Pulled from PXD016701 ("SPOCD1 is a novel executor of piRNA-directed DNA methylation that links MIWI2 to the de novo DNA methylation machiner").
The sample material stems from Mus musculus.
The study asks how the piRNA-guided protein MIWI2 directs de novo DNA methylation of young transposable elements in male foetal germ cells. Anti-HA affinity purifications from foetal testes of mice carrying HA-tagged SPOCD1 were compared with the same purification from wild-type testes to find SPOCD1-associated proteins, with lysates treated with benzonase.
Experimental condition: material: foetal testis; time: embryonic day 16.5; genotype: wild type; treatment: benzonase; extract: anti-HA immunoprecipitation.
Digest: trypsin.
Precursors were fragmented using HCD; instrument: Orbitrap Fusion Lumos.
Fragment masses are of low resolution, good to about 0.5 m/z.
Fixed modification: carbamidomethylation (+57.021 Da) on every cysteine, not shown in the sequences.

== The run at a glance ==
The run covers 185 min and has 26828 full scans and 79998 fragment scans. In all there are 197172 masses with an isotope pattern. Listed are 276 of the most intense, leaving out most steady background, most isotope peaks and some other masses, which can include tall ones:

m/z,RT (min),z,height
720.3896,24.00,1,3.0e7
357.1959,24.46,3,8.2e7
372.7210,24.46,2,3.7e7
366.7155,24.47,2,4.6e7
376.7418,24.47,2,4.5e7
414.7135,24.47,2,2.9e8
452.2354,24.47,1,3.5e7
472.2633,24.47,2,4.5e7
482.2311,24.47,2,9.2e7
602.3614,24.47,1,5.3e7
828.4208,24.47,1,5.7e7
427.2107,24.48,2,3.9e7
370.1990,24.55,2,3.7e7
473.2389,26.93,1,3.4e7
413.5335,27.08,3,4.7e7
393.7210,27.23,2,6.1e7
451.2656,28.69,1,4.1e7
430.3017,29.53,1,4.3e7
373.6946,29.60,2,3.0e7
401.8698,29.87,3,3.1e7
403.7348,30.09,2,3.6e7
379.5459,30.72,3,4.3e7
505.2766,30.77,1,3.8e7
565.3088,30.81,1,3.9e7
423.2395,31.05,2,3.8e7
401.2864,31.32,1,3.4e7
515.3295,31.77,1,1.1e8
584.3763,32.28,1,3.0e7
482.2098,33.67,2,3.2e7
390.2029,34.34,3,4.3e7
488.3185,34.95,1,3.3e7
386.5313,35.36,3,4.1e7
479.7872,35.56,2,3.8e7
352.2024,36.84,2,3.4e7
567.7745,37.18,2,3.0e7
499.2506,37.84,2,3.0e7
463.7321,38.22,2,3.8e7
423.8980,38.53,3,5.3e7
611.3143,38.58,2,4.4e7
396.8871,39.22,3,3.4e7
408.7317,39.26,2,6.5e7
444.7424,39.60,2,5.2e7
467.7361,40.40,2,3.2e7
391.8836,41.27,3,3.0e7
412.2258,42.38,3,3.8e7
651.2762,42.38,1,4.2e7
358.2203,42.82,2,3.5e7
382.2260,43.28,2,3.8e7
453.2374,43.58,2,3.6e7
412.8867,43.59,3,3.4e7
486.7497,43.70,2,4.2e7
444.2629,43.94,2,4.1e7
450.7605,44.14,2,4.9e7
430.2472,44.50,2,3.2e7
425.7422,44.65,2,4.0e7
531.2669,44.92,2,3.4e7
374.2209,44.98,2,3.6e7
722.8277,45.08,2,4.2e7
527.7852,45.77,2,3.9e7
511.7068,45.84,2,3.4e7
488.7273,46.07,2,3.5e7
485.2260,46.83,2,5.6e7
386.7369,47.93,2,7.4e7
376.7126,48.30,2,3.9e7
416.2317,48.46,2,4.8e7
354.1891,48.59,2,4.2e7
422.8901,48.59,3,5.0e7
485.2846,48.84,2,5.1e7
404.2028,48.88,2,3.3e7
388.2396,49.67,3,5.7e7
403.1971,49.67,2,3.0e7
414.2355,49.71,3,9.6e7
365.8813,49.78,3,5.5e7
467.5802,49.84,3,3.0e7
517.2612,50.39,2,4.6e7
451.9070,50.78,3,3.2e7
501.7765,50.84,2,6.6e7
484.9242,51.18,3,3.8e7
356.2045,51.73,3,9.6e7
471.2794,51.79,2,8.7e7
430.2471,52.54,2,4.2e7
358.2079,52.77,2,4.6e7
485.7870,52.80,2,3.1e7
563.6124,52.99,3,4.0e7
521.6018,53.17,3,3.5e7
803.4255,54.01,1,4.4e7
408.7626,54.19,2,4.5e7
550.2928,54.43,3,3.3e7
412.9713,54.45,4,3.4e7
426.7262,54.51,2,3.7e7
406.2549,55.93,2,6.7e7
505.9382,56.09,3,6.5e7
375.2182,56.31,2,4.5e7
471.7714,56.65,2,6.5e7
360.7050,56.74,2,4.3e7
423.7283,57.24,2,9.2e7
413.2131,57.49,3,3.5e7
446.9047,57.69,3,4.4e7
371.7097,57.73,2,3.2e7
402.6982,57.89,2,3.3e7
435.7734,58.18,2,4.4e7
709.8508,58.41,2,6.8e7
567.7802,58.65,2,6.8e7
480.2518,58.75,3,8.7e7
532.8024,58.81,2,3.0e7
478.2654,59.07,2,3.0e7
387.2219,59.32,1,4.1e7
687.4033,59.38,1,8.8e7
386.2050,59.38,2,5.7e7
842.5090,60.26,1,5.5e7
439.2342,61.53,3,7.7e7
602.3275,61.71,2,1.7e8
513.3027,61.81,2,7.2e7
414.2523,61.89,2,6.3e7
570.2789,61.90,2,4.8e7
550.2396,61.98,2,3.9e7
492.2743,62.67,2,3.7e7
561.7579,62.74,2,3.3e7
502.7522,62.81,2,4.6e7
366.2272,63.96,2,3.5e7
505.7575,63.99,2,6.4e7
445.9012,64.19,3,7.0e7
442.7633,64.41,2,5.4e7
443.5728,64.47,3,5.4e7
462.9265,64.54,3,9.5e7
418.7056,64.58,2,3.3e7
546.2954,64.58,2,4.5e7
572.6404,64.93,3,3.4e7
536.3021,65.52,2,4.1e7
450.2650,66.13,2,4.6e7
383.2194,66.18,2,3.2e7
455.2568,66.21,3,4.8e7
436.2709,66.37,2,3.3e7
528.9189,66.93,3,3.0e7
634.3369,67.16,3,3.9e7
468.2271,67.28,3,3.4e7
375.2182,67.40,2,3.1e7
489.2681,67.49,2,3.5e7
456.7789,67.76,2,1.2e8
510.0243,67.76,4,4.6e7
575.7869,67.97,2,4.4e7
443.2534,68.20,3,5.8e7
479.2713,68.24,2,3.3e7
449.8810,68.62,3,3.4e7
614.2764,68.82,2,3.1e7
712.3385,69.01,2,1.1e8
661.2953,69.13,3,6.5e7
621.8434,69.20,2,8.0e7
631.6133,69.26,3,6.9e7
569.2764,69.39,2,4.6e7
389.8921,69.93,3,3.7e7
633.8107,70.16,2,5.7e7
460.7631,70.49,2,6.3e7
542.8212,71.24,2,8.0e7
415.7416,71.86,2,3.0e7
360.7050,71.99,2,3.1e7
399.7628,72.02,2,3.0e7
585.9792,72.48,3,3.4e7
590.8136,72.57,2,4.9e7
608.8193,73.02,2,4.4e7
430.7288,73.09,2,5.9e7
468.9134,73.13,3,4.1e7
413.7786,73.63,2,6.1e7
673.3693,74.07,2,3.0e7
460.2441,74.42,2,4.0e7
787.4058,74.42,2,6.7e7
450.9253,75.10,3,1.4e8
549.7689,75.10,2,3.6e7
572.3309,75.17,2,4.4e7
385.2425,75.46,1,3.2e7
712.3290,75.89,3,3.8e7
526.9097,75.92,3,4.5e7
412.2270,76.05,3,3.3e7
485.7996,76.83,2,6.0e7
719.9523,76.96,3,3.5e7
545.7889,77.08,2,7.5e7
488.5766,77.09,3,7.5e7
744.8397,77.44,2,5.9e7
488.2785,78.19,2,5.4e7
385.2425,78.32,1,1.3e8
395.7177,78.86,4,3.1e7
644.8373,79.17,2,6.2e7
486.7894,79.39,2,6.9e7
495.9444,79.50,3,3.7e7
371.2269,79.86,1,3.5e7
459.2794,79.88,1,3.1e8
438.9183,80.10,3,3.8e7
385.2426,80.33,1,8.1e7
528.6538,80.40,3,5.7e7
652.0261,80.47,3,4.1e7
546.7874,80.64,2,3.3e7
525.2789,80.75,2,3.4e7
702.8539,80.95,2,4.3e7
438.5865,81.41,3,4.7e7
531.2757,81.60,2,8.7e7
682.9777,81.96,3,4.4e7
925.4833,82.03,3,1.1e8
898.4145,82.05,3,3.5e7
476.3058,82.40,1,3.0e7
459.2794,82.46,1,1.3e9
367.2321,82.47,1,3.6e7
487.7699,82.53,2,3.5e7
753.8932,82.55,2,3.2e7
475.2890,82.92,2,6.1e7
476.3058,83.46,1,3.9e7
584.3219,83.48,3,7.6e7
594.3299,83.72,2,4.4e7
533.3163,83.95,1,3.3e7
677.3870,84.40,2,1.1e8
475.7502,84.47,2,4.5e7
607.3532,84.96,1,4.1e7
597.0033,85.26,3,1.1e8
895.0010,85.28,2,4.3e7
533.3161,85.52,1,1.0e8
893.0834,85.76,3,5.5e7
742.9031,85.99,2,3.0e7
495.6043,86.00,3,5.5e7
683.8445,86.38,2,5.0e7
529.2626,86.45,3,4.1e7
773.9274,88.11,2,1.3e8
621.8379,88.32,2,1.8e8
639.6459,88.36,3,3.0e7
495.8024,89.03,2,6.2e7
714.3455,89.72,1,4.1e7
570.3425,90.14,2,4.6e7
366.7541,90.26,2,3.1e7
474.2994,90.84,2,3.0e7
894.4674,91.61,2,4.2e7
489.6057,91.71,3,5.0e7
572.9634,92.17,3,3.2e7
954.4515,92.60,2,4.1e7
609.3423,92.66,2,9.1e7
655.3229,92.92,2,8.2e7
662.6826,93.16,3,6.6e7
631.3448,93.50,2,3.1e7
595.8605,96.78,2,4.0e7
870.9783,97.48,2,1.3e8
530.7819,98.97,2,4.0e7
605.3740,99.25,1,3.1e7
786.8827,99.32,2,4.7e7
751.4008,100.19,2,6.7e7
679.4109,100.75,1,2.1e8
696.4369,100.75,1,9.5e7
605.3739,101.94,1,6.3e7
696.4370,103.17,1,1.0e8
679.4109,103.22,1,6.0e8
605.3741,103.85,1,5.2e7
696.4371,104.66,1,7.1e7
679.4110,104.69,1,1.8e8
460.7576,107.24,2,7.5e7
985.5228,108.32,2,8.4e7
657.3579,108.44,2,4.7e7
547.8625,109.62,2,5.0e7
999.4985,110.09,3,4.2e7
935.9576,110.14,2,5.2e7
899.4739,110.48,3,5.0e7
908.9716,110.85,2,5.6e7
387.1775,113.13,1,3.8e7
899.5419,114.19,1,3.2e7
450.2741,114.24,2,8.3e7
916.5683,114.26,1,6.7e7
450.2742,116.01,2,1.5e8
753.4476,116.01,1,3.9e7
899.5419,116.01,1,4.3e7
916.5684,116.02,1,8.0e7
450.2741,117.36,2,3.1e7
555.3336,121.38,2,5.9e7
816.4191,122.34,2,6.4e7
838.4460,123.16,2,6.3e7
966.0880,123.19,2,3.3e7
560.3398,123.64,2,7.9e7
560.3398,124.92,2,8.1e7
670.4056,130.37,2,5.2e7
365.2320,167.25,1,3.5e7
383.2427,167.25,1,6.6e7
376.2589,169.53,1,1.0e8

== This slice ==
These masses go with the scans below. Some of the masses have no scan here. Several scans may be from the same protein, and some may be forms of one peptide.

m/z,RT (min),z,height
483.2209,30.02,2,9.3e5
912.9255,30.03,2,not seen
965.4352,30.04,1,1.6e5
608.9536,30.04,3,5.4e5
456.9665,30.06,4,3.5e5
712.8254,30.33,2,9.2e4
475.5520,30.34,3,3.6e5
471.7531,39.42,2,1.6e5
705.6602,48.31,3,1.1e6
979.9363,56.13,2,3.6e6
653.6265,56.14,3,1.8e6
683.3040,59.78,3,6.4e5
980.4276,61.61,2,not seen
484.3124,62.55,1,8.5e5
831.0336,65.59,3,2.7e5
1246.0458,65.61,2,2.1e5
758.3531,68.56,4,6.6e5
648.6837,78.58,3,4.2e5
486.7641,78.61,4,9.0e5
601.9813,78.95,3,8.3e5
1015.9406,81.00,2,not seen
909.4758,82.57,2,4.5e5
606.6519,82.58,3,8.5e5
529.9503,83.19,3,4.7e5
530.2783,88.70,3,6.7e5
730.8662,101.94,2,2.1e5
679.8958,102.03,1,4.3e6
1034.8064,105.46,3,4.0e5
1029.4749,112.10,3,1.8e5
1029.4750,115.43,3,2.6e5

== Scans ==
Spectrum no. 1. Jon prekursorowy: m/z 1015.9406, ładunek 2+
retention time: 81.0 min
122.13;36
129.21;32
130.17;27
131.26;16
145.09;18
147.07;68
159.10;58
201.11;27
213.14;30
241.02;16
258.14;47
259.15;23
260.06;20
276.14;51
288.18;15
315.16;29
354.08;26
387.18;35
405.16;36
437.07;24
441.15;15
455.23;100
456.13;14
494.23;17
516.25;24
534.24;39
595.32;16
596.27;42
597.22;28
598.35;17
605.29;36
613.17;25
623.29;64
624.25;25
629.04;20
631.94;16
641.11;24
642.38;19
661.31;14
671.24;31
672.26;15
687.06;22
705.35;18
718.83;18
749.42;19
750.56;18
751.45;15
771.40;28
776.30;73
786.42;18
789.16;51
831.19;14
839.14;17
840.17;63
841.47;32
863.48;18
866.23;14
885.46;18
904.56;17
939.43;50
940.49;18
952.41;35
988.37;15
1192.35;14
Interpretation: [Gln->pyro-Glu]-QLETWQAHDYGNAEEEK (99%)
Protein: Midasin (Mdn1, A2ANY6)
Annotation:
y1 147.07
y2 276.14
y3 405.16
y4 534.24
y5 605.29
y7 776.30
y8 939.43
y10++ 596.27
y11++ 631.94
y13++ 789.16
b3 354.08
b4 455.23
b13++ 749.42
y2-H2O 258.14
y3-H2O 387.18
y4-H2O 516.25
b5-H2O 623.29
imm. W 159.10
b4 iso1 456.13
y8 iso1 940.49

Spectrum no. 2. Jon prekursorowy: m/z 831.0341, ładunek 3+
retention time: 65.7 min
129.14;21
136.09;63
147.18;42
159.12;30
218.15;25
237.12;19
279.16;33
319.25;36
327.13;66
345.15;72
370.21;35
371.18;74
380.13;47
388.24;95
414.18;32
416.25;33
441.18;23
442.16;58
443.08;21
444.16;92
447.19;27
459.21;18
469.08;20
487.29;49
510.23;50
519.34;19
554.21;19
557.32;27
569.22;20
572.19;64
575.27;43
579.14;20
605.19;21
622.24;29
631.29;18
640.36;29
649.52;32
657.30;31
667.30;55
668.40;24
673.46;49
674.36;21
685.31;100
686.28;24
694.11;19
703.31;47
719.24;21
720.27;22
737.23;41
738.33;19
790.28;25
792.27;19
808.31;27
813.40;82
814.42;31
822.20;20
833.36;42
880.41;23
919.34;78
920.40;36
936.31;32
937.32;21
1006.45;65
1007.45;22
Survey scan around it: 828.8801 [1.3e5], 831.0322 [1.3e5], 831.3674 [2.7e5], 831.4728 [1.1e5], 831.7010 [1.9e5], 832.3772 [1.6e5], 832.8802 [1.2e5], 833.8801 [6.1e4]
Interpretation: QGSDAYDAQTYDVASSEQQQTAK (99%)
Protein: Midasin (Mdn1, A2ANY6)
Annotation:
y1 147.18
y2 218.15
y3 319.25
y4 447.19
y5 575.27
y6 703.31
y8 919.34
y9 1006.45
b4 388.24
b5 459.21
b6 622.24
b7 737.23
b8 808.31
b9 936.31
y1-H2O 129.14
y5-H2O 557.32
b5-H2O 441.18
b6-NH3 605.19
b7-NH3 720.27
b8-H2O 790.28
imm. Y 136.09
b7 iso1 738.33
y8 iso1 920.40
b9 iso1 937.32
y9 iso1 1007.45

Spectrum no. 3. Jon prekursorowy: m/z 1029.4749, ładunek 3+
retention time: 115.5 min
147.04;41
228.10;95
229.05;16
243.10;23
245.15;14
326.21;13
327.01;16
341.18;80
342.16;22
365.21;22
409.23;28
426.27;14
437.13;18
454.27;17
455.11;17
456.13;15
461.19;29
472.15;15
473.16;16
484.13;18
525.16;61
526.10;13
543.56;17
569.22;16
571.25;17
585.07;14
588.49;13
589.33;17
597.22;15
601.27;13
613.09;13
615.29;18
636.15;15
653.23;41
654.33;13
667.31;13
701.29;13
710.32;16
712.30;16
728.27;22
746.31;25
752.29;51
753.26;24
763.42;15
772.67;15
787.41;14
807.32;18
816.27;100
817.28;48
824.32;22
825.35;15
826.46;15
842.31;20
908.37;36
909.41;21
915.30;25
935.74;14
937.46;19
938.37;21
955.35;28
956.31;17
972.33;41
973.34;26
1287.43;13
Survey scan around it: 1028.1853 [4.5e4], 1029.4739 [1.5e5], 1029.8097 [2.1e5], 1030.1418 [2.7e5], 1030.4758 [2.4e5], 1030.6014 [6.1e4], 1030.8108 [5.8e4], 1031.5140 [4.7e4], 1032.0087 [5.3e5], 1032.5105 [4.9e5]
Interpretation: LNLLDDGTLMIQNTQEADEGVYQCM[Oxidation]AK (99%)
Protein: Peroxidasin homolog (Pxdn, Q3UQ28)
Annotation:
y1 147.04
y3 365.21
y4 525.16
y5 653.23
y6 816.27
y7 915.30
y8 972.33
y11 1287.43
y13++ 772.67
b2 228.10
b3 341.18
b4 454.27
b5 569.22
b8 842.31
y5-NH3 636.15
b6-NH3 667.31
b8-H2O 824.32
b9-H2O 937.46
b13-H2O++ 712.30
a4 426.27
b9 or y8-NH3 955.35
y4 iso1 526.10
y5 iso1 654.33
y6 iso1 817.28
y8 iso1 973.34

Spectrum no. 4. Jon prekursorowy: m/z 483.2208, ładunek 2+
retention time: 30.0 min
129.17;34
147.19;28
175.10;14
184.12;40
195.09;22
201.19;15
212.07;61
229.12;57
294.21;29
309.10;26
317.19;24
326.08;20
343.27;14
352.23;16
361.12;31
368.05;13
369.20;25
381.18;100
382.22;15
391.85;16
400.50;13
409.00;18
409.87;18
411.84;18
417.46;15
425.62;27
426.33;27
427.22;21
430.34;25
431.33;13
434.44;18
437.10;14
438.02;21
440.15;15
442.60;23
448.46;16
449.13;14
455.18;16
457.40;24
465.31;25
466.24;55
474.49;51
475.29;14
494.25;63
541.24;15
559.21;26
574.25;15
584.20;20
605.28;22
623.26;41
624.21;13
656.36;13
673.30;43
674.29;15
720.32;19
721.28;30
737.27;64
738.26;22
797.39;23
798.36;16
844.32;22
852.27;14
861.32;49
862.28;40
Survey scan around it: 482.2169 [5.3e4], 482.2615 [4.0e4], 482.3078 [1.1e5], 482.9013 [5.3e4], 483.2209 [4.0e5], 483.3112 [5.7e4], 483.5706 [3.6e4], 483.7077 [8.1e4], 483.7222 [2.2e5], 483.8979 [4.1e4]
Interpretation: NNNELSM[Oxidation]K (99%)
Protein: Peroxidasin homolog (Pxdn, Q3UQ28)
Annotation:
y1 147.19
y2 294.21
y3 381.18
y4 494.25
y5 623.26
y6 737.27
y6++ 369.20
y7++ 426.33
b2 229.12
b3 343.27
y1-H2O 129.17
y5-H2O 605.28
y6-NH3 720.32
b2-NH3 212.07
b3-NH3 326.08
b4-NH3 455.18
a2 201.19
precursor-H2O++ 474.49
y3 iso1 382.22
y5 iso1 624.21
y6 iso1 738.26

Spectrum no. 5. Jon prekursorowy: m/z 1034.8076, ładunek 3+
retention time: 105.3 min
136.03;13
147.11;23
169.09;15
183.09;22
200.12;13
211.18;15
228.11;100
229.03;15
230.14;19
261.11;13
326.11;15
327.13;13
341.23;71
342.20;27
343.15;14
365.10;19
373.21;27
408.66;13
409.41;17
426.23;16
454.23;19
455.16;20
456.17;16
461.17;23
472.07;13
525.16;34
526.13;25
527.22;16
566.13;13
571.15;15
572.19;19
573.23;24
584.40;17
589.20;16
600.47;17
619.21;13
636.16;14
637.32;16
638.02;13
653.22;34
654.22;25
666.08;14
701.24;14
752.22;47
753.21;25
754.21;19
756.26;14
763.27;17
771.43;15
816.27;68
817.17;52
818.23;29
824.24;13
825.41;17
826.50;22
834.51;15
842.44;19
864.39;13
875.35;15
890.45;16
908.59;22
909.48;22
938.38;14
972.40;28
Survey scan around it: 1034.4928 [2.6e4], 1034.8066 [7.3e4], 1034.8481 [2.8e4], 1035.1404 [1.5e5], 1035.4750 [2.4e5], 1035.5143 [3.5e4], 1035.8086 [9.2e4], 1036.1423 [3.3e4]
Compared with scan 3, the neutral mass is about 16.00 Da heavier. Shared peaks include scan 3's b4, b8, y1, y3, y4, y5, y6 and y8.
Interpretation: LNLLDDGTLM[Oxidation]IQNTQEADEGVYQCM[Oxidation]AK (90%)
Protein: Peroxidasin homolog (Pxdn, Q3UQ28)
Annotation:
y1 147.11
y3 365.10
y3++ 183.09
y4 525.16
y5 653.22
y6 816.27
y6++ 408.66
y8 972.40
b2 228.11
b3 341.23
b4 454.23
b8 842.44
b16++ 908.59
b8-NH3 825.41
a2 or y2-H2O 200.12
imm. Y 136.03

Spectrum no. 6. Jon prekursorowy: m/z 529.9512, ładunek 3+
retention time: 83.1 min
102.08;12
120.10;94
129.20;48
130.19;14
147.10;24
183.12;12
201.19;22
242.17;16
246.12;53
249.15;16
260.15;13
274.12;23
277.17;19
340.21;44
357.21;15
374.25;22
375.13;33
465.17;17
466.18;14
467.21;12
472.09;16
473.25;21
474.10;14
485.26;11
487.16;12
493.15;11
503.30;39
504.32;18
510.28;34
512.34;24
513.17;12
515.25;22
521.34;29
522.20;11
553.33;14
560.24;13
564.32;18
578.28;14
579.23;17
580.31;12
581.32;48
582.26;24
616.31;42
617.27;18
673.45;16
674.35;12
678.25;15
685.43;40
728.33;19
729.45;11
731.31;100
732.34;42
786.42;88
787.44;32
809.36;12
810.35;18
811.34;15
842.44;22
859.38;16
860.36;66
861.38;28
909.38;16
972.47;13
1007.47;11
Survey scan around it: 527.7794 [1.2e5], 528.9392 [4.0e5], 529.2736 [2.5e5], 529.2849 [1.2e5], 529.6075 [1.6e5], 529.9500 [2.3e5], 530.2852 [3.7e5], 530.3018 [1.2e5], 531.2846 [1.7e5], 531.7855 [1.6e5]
Interpretation: KIPNGAFEDLENLK (99%)
Protein: Peroxidasin homolog (Pxdn, Q3UQ28)
Annotation:
y1 147.10
y2 260.15
y3 374.25
y4 503.30
y5 616.31
y6 731.31
y7 860.36
y8 1007.47
b2 242.17
b5 510.28
b6 581.32
b7 728.33
b9 972.47
y3-NH3 357.21
y4-H2O 485.26
y7-H2O 842.44
b6-NH3 564.32
a6 553.33
imm. F 120.10
b6 iso1 582.26
y5 iso1 617.27
b7 iso1 729.45
y6 iso1 732.34
y7 iso1 861.38

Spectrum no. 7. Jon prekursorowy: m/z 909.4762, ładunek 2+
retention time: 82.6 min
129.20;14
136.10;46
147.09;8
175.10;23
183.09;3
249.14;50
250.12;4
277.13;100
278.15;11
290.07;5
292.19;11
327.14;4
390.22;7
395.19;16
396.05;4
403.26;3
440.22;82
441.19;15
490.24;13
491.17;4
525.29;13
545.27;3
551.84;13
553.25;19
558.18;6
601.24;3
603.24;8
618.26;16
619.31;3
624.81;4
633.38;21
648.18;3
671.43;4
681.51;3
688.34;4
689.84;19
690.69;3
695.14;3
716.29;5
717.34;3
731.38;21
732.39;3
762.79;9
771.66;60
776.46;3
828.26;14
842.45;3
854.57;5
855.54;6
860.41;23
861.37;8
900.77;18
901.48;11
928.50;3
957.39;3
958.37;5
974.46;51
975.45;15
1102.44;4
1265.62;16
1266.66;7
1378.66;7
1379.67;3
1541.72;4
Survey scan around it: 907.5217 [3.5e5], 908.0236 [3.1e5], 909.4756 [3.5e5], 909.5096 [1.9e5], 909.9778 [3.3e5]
Interpretation: YLYLYKNEIQSIDR (99%)
Protein: Peroxidasin homolog (Pxdn, Q3UQ28)
Annotation:
y1 175.10
y2 290.07
y3 403.26
y4 490.24
y5 618.26
y6 731.38
y7 860.41
y8 974.46
y9 1102.44
y9++ 551.84
y10 1265.62
y10++ 633.38
y11 1378.66
y11++ 689.84
y12 1541.72
y12++ 771.66
y13++ 828.26
b2 277.13
b3 440.22
b4 553.25
b5 716.29
b7 958.37
y5-NH3 601.24
y7-H2O 842.45
y8-NH3 957.39
a2 249.14
a4 525.29
a5 688.34
precursor-H2O++ 900.77
b3 iso1 441.19
y4 iso1 491.17
y5 iso1 619.31
y6 iso1 732.39
y7 iso1 861.37
y8 iso1 975.45
y10 iso1 1266.66
y11 iso1 1379.67

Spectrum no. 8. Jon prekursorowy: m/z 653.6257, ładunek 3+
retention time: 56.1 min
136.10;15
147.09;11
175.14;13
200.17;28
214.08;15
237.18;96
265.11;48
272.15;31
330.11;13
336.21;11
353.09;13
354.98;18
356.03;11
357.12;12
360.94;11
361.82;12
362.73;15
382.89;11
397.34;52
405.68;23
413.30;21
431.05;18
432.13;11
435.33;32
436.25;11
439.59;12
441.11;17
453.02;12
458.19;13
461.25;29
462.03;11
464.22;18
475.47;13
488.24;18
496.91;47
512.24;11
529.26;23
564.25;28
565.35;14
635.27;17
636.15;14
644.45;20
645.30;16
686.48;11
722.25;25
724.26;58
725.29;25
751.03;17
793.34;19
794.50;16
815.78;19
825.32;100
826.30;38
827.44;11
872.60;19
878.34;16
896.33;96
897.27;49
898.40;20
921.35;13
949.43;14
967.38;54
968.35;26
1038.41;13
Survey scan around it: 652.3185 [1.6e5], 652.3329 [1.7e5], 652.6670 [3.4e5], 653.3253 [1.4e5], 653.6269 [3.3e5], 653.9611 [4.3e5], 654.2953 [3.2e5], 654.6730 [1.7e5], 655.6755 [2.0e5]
Interpretation: TYAQSGNAQAAATCEYPR (99%)
Protein: Peroxidasin homolog (Pxdn, Q3UQ28)
Annotation:
y1 175.14
y2 272.15
y3 435.33
y4 564.25
y5 724.26
y5++ 362.73
y6 825.32
y6++ 413.30
y7 896.33
y8 967.38
y9 1038.41
b2 265.11
b3 336.21
b4 464.22
b7 722.25
b8 793.34
b8++ 397.34
b9 921.35
b9++ 461.25
b10++ 496.91
y7-H2O 878.34
y8-H2O 949.43
a2 237.18
imm. Y 136.10
y3 iso1 436.25
y4 iso1 565.35
y5 iso1 725.29
y6 iso1 826.30
y7 iso1 897.27
y8 iso1 968.35

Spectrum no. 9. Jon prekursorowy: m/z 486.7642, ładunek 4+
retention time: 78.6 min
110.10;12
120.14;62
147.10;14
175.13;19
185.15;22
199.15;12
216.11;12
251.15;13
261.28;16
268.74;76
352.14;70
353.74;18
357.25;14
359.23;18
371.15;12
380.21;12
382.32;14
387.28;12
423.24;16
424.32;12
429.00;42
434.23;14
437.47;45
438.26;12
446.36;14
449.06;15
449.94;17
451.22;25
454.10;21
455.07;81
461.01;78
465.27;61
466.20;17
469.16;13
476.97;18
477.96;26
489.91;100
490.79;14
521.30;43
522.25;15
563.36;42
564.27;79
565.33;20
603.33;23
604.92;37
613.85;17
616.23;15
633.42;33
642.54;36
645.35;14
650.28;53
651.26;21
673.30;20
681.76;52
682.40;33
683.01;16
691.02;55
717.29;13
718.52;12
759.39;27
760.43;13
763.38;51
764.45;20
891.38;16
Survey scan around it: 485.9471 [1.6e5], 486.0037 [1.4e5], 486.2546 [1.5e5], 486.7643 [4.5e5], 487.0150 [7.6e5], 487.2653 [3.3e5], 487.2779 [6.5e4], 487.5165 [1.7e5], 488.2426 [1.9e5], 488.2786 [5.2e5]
Interpretation: ITHLVPGTFSQLESMKR (99%)
Protein: Peroxidasin homolog (Pxdn, Q3UQ28)
Annotation:
y1 175.13
y3 434.23
y4 521.30
y4++ 261.28
y5 650.28
y6 763.38
y6++ 382.32
y7 891.38
y7++ 446.36
y8++ 489.91
y9++ 563.36
y10++ 613.85
y11++ 642.54
y12++ 691.02
y12+++ 461.01
b3 352.14
b4 465.27
b5 564.27
imm. H 110.10
imm. F 120.14
b4 iso1 466.20
y4 iso1 522.25
b5 iso1 565.33
y5 iso1 651.26
y6 iso1 764.45

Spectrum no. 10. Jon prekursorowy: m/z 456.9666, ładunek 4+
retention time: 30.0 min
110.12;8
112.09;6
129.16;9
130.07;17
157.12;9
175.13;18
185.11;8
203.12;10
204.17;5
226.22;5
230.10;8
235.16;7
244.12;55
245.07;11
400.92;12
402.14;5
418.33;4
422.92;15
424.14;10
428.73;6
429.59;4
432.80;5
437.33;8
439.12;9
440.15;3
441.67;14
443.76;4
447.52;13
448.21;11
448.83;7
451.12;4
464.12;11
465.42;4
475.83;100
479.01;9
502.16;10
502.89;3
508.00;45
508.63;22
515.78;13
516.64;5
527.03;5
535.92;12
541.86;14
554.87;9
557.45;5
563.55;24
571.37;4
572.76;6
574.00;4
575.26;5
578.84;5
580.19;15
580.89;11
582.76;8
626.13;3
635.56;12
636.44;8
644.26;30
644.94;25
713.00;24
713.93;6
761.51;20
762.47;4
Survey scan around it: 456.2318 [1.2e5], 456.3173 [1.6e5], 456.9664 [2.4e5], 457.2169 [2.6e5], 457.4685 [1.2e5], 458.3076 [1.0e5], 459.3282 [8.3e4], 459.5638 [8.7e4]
Interpretation: TTTPHQETENERPER (99%)
Protein: Midasin (Mdn1, A2ANY6)
Annotation:
y8++ 515.78
y9++ 580.19
y10++ 644.26
y3 or b4 400.92
y11+++ or b12+++ 475.83
y12+++ or b13+++ 508.00
y11++ or b12++ 713.00
y12++ or b13++ 761.51

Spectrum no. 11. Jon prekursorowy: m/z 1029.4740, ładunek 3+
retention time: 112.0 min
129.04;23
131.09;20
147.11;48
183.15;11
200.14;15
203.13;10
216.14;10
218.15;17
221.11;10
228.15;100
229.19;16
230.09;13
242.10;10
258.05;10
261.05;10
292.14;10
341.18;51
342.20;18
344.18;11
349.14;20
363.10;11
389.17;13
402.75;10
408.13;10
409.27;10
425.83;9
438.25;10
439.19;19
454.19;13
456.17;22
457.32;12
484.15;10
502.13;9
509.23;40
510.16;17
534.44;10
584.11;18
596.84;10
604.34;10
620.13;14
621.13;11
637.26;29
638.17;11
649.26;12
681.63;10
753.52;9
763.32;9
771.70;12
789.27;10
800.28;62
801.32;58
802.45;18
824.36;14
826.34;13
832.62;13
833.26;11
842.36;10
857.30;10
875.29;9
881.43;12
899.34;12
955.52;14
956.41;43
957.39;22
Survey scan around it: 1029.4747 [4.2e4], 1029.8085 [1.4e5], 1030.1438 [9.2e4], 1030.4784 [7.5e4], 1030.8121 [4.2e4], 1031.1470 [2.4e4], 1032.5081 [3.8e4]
Same precursor as scan 3, but 3 min earlier. A modification may sit on another residue here, which would move the fragments between the two sites. Recurring here: that scan's b2, b3, b4, b8 and y1.
Interpretation: LNLLDDGTLM[Oxidation]IQNTQEADEGVYQCMAK (99%)
Protein: Peroxidasin homolog (Pxdn, Q3UQ28)
Annotation:
y1 147.11
y2 218.15
y3 349.14
y4 509.23
y5 637.26
y6 800.28
y7 899.34
y8 956.41
b2 228.15
b3 341.18
b4 454.19
b8 842.36
b9 955.52
y1-H2O 129.04
y7-H2O 881.43
b8-H2O 824.36
a2 or y2-H2O 200.14
y4 iso1 510.16
y5 iso1 638.17
y8 iso1 957.39

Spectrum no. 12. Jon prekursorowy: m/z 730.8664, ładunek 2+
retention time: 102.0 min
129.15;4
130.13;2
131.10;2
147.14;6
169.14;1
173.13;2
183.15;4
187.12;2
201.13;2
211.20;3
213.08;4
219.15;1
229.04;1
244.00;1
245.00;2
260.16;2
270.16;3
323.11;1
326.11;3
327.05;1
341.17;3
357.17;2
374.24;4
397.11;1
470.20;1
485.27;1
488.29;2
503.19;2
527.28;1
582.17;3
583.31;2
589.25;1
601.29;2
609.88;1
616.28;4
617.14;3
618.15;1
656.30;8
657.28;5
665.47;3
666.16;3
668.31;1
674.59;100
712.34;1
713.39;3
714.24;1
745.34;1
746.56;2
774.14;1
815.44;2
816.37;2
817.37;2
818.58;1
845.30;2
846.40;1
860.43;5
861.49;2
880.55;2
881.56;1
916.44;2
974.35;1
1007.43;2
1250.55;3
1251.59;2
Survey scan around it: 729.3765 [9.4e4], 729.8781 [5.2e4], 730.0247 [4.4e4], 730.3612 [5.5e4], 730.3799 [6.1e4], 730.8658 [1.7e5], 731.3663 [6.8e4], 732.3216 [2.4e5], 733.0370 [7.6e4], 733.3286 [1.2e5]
Against scan 6, the neutral mass is about 127.11 Da lighter. Recurring here: scan 6's y1, y2, y3, y5, y7 and y8. Moved by the same mass: that scan's b7 to 601.29 (b6 here), b9 to 845.30 (b8 here).
Interpretation: IPN[Deamidated]GAFEDLENLK (98%)
Protein: Peroxidasin homolog (Pxdn, Q3UQ28)
Annotation:
y1 147.14
y2 260.16
y3 374.24
y5 616.28
y7 860.43
y8 1007.43
y11 1250.55
y12++ 674.59
b2 211.20
b3 326.11
b6 601.29
b8 845.30
y1-H2O 129.15
y12-H2O++ 665.47
a2 183.15
b8 iso1 846.40
y7 iso1 861.49
y11 iso1 1251.59

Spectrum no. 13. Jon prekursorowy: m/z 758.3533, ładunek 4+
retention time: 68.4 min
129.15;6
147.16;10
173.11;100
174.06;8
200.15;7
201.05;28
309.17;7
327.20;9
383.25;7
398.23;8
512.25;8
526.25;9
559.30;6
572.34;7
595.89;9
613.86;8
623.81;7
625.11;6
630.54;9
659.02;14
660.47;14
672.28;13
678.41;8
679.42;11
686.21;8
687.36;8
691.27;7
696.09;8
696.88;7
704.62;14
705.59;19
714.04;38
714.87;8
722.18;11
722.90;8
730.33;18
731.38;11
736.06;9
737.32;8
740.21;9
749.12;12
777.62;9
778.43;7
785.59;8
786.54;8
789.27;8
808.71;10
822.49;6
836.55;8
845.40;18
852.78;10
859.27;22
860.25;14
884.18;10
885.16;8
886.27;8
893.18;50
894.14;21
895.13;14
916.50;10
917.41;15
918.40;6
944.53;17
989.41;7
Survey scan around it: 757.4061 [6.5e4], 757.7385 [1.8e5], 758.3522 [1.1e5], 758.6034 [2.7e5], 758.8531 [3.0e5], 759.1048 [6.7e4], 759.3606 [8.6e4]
Interpretation: TVGTDRETEQEPTQAQVEDADAFEHVK (99%)
Protein: Midasin (Mdn1, A2ANY6)
Annotation:
y1 147.16
y3 383.25
y4 512.25
y6 730.33
y7 845.40
y8 916.50
y16++ 893.18
y16+++ 595.89
b2 201.05
b9 989.41
b10++ 559.30
b11++ 623.81
b12++ 672.28
b13++ 722.90
b15++ 822.49
b16++ 886.27
y1-H2O 129.15
b13-H2O++ 714.04
a2 173.11
y6 iso1 731.38

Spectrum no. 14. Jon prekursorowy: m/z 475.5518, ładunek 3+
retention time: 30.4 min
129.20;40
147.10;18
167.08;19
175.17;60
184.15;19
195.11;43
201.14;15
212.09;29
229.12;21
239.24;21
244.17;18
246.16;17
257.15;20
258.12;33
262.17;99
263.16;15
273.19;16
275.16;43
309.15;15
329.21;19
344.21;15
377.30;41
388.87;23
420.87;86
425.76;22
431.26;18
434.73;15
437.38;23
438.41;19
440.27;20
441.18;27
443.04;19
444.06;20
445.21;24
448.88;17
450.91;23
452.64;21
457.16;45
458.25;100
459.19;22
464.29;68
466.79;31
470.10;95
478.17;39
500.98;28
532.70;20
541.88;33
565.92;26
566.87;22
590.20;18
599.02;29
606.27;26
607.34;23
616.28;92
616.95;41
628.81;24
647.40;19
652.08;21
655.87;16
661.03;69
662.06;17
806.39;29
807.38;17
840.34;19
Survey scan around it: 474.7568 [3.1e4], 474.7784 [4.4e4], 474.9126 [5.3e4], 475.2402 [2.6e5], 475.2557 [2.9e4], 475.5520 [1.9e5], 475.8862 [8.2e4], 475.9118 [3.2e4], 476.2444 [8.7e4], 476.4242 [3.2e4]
Compared with scan 4, the neutral mass is about 459.21 Da heavier. Recurring here: scan 4's b2. Moved by the same mass, divided by the ion's charge: that scan's y1 to 606.27 (y5 here), y3 to 840.34 (y7 here), y6++ to 599.02 (y10++ here), y7++ to 655.87 (y11++ here).
Interpretation: NNNELSM[Oxidation]KTDSR (99%)
Protein: Peroxidasin homolog (Pxdn, Q3UQ28)
Annotation:
y1 175.17
y2 262.17
y4 478.17
y5 606.27
y7 840.34
y7++ 420.87
y9++ 541.88
y10++ 599.02
y11++ 655.87
b2 229.12
y2-H2O 244.17
b2-NH3 212.09
b11-H2O++ 616.95
a2 201.14
y3 or y6++ 377.30

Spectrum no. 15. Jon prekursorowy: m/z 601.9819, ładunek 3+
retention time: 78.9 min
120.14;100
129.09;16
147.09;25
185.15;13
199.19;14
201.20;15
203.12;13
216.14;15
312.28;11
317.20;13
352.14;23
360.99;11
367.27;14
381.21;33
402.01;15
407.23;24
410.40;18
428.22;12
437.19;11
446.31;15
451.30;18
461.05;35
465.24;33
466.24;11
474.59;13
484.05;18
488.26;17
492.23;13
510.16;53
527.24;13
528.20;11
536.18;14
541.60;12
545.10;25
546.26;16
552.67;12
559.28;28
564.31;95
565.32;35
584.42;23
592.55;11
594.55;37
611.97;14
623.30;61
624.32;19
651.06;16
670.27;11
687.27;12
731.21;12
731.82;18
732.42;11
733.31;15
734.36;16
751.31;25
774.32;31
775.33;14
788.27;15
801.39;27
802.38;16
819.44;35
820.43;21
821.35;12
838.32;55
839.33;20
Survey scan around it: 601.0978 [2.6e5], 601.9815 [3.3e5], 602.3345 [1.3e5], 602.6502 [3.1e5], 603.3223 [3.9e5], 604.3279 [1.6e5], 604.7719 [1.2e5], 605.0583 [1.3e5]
Relative to scan 9, the neutral mass is about 140.10 Da lighter. Recurring here: scan 9's b3, b4 and b5. Shifted by that mass, divided by the ion's charge: that scan's y4 to 381.21 (y3 here), y5 to 510.16 (y4 here), y6 to 623.30 (y5 here), y6++ to 312.28 (y5++ here), y7 to 751.31 (y6 here).
Interpretation: ITHLVPGTFSQLESM[Oxidation]K (99%)
Protein: Peroxidasin homolog (Pxdn, Q3UQ28)
Annotation:
y1 147.09
y3 381.21
y4 510.16
y5 623.30
y5++ 312.28
y6 751.31
y7 838.32
y12++ 670.27
b3 352.14
b4 465.24
b5 564.31
b8 819.44
b8++ 410.40
b10++ 527.24
y1-H2O 129.09
y6-H2O 733.31
b8-H2O 801.39
imm. F 120.14
b4 iso1 466.24
b5 iso1 565.32
y5 iso1 624.32
b8-H2O iso1 802.38
b8 iso1 820.43
y7 iso1 839.33

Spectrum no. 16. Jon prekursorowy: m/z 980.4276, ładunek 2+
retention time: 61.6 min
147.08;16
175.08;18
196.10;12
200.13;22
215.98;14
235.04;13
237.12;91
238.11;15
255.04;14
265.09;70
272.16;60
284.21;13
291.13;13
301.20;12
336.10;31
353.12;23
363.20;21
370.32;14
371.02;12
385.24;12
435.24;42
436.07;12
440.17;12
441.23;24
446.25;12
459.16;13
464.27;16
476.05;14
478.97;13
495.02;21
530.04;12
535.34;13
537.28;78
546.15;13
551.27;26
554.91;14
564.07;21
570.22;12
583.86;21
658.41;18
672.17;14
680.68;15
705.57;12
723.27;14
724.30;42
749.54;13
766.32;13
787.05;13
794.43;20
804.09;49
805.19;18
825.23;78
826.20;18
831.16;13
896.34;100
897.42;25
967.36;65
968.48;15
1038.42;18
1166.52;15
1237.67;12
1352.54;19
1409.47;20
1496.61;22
Against scan 8, this peptide measures about 0.99 Da heavier. Shared peaks include that scan's y1, y2, y3, y5, y6, y7, y8 and y9.
Interpretation: TYAQSGN[Deamidated]AQAAATCEYPR (99%)
Protein: Peroxidasin homolog (Pxdn, Q3UQ28)
Annotation:
y1 175.08
y2 272.16
y3 435.24
y5 724.30
y6 825.23
y7 896.34
y8 967.36
y9 1038.42
y10 1166.52
y10++ 583.86
y11 1237.67
y12 1352.54
y13 1409.47
y13++ 705.57
y14 1496.61
b2 265.09
b3 336.10
b4 464.27
b5 551.27
b7 723.27
b8 794.43
y2-NH3 255.04
y4-H2O 546.15
b4-H2O 446.25
a2 237.12
a8 766.32
y3 iso1 436.07
y6 iso1 826.20
y7 iso1 897.42
y8 iso1 968.48

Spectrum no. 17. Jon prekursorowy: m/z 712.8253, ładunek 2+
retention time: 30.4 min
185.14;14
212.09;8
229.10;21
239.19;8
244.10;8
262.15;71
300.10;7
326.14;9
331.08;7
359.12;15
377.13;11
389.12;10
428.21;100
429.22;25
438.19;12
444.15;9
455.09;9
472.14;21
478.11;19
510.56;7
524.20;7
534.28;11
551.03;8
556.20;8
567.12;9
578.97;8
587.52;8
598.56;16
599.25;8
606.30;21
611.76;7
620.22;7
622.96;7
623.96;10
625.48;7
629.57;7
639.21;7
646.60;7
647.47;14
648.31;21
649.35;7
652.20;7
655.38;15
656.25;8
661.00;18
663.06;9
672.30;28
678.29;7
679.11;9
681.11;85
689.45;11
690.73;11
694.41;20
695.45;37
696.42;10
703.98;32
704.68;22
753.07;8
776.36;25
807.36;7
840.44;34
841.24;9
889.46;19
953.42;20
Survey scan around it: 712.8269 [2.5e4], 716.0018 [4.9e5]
Same neutral mass as scan 14, in a different charge state and at about the same time. Recurring here: scan 14's b2, y2, y4, y5 and y7.
Interpretation: NNNELSM[Oxidation]KTDSR (99%)
Protein: Peroxidasin homolog (Pxdn, Q3UQ28)
Annotation:
y2 262.15
y3 377.13
y4 478.11
y5 606.30
y7 840.44
y8 953.42
b2 229.10
b4 472.14
b6 672.30
y2-H2O 244.10
y3-H2O 359.12
b2-NH3 212.09
b3-NH3 326.14
b4-NH3 455.09
a4 444.15
precursor-H2O++ 703.98
y7 iso1 841.24

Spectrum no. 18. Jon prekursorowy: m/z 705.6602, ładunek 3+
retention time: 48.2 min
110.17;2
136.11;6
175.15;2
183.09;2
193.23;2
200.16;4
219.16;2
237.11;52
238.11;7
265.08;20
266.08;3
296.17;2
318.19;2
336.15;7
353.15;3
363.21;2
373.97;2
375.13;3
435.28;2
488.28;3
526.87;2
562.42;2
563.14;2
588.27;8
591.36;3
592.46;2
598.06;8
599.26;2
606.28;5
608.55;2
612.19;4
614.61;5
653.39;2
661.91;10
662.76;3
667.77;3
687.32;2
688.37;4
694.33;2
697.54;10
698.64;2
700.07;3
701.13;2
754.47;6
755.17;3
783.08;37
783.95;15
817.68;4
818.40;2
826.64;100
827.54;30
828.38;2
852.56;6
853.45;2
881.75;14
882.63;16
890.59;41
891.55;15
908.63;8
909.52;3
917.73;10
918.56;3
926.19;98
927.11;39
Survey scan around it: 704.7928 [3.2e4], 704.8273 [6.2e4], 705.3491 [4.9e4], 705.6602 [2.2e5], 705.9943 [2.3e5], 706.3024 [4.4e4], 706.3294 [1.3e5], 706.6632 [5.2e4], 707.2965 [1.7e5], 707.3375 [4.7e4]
Relative to scan 8, the neutral mass is about 156.10 Da heavier. Shared peaks include that scan's b2, b3 and y1. Shifted by that mass: scan 8's y3 to 591.36 (y4 here).
Interpretation: TYAQSGNAQAAATCEYPRR (99%)
Protein: Peroxidasin homolog (Pxdn, Q3UQ28)
Annotation:
y1 175.15
y4 591.36
y9++ 562.42
y10++ 598.06
y11++ 661.91
y12++ 697.54
y14++ 783.08
y15++ 826.64
y16++ 890.59
y17++ 926.19
b2 265.08
b3 336.15
y17-NH3++ 917.73
a2 237.11
y16-H2O+++ or y16-NH3+++ 588.27
y16-H2O++ or y16-NH3++ 881.75
imm. Y 136.11

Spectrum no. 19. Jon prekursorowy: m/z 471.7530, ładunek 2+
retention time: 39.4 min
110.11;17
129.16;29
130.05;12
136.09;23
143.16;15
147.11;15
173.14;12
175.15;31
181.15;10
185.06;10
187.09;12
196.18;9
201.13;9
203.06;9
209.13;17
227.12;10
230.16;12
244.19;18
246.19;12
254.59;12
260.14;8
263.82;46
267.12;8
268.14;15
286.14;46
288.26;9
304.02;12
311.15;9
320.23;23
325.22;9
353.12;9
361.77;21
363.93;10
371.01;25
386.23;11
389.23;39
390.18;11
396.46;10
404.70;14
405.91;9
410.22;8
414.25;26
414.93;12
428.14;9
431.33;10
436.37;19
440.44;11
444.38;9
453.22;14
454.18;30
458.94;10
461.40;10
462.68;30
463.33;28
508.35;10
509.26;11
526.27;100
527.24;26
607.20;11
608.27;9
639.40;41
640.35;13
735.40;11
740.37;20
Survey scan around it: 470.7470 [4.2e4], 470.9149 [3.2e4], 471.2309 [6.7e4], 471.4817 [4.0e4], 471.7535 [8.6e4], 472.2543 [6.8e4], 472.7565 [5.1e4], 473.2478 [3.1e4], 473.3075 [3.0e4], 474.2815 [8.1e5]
Interpretation: DSTIHTLR (99%)
Protein: Midasin (Mdn1, A2ANY6)
Annotation:
y1 175.15
y2 288.26
y3 389.23
y4 526.27
y4++ 263.82
y5 639.40
y5++ 320.23
y7++ 414.25
b2 203.06
b3 304.02
y4-NH3 509.26
b2-H2O 185.06
b3-H2O 286.14
precursor-H2O++ 462.68
imm. H 110.11
y3 iso1 390.18
y4 iso1 527.24
y5 iso1 640.35

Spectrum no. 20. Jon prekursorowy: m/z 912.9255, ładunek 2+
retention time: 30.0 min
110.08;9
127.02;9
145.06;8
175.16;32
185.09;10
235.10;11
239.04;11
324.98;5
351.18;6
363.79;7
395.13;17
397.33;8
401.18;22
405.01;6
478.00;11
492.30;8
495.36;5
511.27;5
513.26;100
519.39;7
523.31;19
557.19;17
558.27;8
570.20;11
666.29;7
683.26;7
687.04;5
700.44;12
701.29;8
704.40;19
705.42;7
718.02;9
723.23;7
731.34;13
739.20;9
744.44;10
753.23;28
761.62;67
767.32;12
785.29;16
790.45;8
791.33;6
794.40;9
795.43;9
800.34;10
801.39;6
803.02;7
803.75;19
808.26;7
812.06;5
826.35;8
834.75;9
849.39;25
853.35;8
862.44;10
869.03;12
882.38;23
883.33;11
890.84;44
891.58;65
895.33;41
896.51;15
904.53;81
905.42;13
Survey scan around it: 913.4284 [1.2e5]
Interpretation: TTTPHQETENERPER (99%)
Protein: Midasin (Mdn1, A2ANY6)
Annotation:
y4 557.19
y6 800.34
y13++ 812.06
y14++ 862.44
b6 666.29
b9++ 513.26
b2-H2O 185.09
y1 or a2 175.16
y3 or b4 401.18
y12++ or b13++ 761.62
imm. H 110.08
y4 iso1 558.27
y6 iso1 801.39

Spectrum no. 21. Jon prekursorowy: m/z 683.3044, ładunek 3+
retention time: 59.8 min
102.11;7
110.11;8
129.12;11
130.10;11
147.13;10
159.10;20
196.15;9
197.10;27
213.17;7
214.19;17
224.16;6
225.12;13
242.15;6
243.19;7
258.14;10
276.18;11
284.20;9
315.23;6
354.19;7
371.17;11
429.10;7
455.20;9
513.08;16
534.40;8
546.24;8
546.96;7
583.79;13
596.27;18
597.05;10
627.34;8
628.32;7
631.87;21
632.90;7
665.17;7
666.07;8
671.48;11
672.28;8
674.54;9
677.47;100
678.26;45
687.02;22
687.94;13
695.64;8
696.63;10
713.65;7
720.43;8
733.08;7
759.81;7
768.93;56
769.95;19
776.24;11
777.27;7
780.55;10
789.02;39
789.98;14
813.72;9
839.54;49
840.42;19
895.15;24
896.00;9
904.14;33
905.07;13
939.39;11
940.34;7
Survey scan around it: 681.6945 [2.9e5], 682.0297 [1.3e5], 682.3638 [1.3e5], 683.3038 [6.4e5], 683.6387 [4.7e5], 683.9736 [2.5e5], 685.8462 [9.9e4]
Compared with scan 1, this peptide measures about 17.02 Da heavier. The peaks in common include that scan's y1, y2, y4, y7, y8, y10++, y11++ and y13++. Shifted by that mass: that scan's b3 to 371.17.
Interpretation: QLETWQAHDYGNAEEEK (99%)
Protein: Midasin (Mdn1, A2ANY6)
Annotation:
y1 147.13
y2 276.18
y4 534.40
y7 776.24
y8 939.39
y10++ 596.27
y11++ 631.87
y13++ 789.02
y14++ 839.54
y15++ 904.14
b2 242.15
b3 371.17
b11++ 665.17
y1-H2O 129.12
y1-NH3 130.10
y2-H2O 258.14
b2-H2O 224.16
b2-NH3 225.12
b3-NH3 354.19
b4-NH3 455.20
b9-H2O++ 546.24
a2 214.19
precursor-H2O+++ 677.47
imm. H 110.11
imm. W 159.10
y7 iso1 777.27
y8 iso1 940.34

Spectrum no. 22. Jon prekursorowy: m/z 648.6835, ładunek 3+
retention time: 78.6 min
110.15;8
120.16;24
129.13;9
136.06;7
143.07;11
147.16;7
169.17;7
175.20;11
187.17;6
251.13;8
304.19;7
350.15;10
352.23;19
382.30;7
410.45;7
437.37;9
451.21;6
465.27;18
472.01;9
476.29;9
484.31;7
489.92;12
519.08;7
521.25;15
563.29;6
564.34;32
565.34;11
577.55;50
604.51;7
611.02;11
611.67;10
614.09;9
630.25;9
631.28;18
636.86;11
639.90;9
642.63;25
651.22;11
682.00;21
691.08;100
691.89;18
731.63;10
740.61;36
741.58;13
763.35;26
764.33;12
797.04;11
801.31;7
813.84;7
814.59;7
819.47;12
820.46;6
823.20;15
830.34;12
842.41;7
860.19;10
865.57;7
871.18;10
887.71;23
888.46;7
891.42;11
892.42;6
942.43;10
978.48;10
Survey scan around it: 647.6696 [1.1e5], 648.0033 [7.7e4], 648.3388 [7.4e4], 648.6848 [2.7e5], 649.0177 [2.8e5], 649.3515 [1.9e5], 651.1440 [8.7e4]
Same neutral mass as scan 9, in a different charge state and at about the same time. The peaks in common include scan 9's y4, y6, y6++, y7, y8++, y9++, y10++ and y12++.
Interpretation: ITHLVPGTFSQLESMKR (99%)
Protein: Peroxidasin homolog (Pxdn, Q3UQ28)
Annotation:
y1 175.20
y4 521.25
y6 763.35
y6++ 382.30
y7 891.42
y8 978.48
y8++ 489.92
y9++ 563.29
y10++ 614.09
y12++ 691.08
y13++ 740.61
y14++ 797.04
y15++ 865.57
y15+++ 577.55
b3 352.23
b4 465.27
b5 564.34
b8 819.47
b8++ 410.45
y12-H2O++ 682.00
a2 187.17
imm. H 110.15
imm. F 120.16
b5 iso1 565.34
y6 iso1 764.33
b8 iso1 820.46
y7 iso1 892.42

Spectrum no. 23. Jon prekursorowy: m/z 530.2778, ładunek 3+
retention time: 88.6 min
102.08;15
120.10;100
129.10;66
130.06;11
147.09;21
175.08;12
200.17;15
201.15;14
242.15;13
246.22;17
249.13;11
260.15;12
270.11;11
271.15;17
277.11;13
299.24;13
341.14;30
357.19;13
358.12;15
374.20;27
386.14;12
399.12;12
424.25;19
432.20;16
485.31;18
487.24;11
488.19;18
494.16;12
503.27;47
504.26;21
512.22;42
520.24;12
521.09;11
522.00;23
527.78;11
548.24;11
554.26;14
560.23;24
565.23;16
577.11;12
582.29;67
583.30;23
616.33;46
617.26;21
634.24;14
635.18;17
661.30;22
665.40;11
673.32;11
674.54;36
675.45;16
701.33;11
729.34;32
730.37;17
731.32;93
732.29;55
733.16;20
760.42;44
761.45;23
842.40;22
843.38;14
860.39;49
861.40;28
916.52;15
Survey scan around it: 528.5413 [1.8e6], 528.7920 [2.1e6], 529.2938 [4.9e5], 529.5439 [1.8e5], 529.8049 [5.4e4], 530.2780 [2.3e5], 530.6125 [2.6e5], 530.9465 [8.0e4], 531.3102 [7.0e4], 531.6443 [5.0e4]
Compared with scan 6, the neutral mass is about 0.98 Da heavier. The peaks in common include scan 6's b2, y1, y2, y3, y4, y5, y6 and y7.
Interpretation: KIPN[Deamidated]GAFEDLENLK (90%)
Protein: Peroxidasin homolog (Pxdn, Q3UQ28)
Annotation:
y1 147.09
y2 260.15
y3 374.20
y4 503.27
y5 616.33
y6 731.32
y7 860.39
y12++ 674.54
b2 242.15
b6 582.29
b7 729.34
b9++ 487.24
y1-H2O 129.10
b6-NH3 565.23
a6 554.26
b12++ or y12-H2O++ 665.40
imm. F 120.10
b6 iso1 583.30
y5 iso1 617.26
b7 iso1 730.37
y6 iso1 732.29
y7 iso1 861.40

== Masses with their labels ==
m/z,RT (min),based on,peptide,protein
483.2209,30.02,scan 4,NNNELSM[Oxidation]K,Pxdn
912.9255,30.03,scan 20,TTTPHQETENERPER,Mdn1
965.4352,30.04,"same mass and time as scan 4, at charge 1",NNNELSM[Oxidation]K,Pxdn
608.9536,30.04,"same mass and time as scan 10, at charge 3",TTTPHQETENERPER,Mdn1
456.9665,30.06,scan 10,TTTPHQETENERPER,Mdn1
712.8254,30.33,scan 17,NNNELSM[Oxidation]KTDSR,Pxdn
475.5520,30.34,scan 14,NNNELSM[Oxidation]KTDSR,Pxdn
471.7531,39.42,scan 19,DSTIHTLR,Mdn1
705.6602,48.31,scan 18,TYAQSGNAQAAATCEYPRR,Pxdn
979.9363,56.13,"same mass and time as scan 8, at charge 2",TYAQSGNAQAAATCEYPR,Pxdn
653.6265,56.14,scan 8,TYAQSGNAQAAATCEYPR,Pxdn
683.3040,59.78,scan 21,QLETWQAHDYGNAEEEK,Mdn1
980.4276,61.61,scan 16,TYAQSGN[Deamidated]AQAAATCEYPR,Pxdn
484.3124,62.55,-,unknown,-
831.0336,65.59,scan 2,QGSDAYDAQTYDVASSEQQQTAK,Mdn1
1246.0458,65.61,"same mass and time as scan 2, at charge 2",QGSDAYDAQTYDVASSEQQQTAK,Mdn1
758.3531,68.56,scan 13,TVGTDRETEQEPTQAQVEDADAFEHVK,Mdn1
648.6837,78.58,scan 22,ITHLVPGTFSQLESMKR,Pxdn
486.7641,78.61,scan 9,ITHLVPGTFSQLESMKR,Pxdn
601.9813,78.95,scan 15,ITHLVPGTFSQLESM[Oxidation]K,Pxdn
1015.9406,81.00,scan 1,[Gln->pyro-Glu]-QLETWQAHDYGNAEEEK,Mdn1
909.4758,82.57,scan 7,YLYLYKNEIQSIDR,Pxdn
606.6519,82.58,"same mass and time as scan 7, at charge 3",YLYLYKNEIQSIDR,Pxdn
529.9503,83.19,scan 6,KIPNGAFEDLENLK,Pxdn
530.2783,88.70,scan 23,KIPN[Deamidated]GAFEDLENLK,Pxdn
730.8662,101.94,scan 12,IPN[Deamidated]GAFEDLENLK,Pxdn
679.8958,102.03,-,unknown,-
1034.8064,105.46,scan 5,LNLLDDGTLM[Oxidation]IQNTQEADEGVYQCM[Oxidation]AK,Pxdn
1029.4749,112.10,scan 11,LNLLDDGTLM[Oxidation]IQNTQEADEGVYQCMAK,Pxdn
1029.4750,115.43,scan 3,LNLLDDGTLMIQNTQEADEGVYQCM[Oxidation]AK,Pxdn

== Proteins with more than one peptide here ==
- Scans 1, 2, 10, 13, 19, 20 and 21: 5 peptides of Midasin (Mdn1, A2ANY6). These scans cover residues 5120-5169, 5235-5249, 5252-5259 and 5284-5300 of its 5589 residues.
- Scans 3, 4, 5, 6, 7, 8, 9, 11, 12, 14, 15, 16, 17, 18, 22 and 23: 10 peptides of Peroxidasin homolog (Pxdn, Q3UQ28). These scans cover residues 97-124, 167-183, 206-224 and 279-317 of its 1475 residues.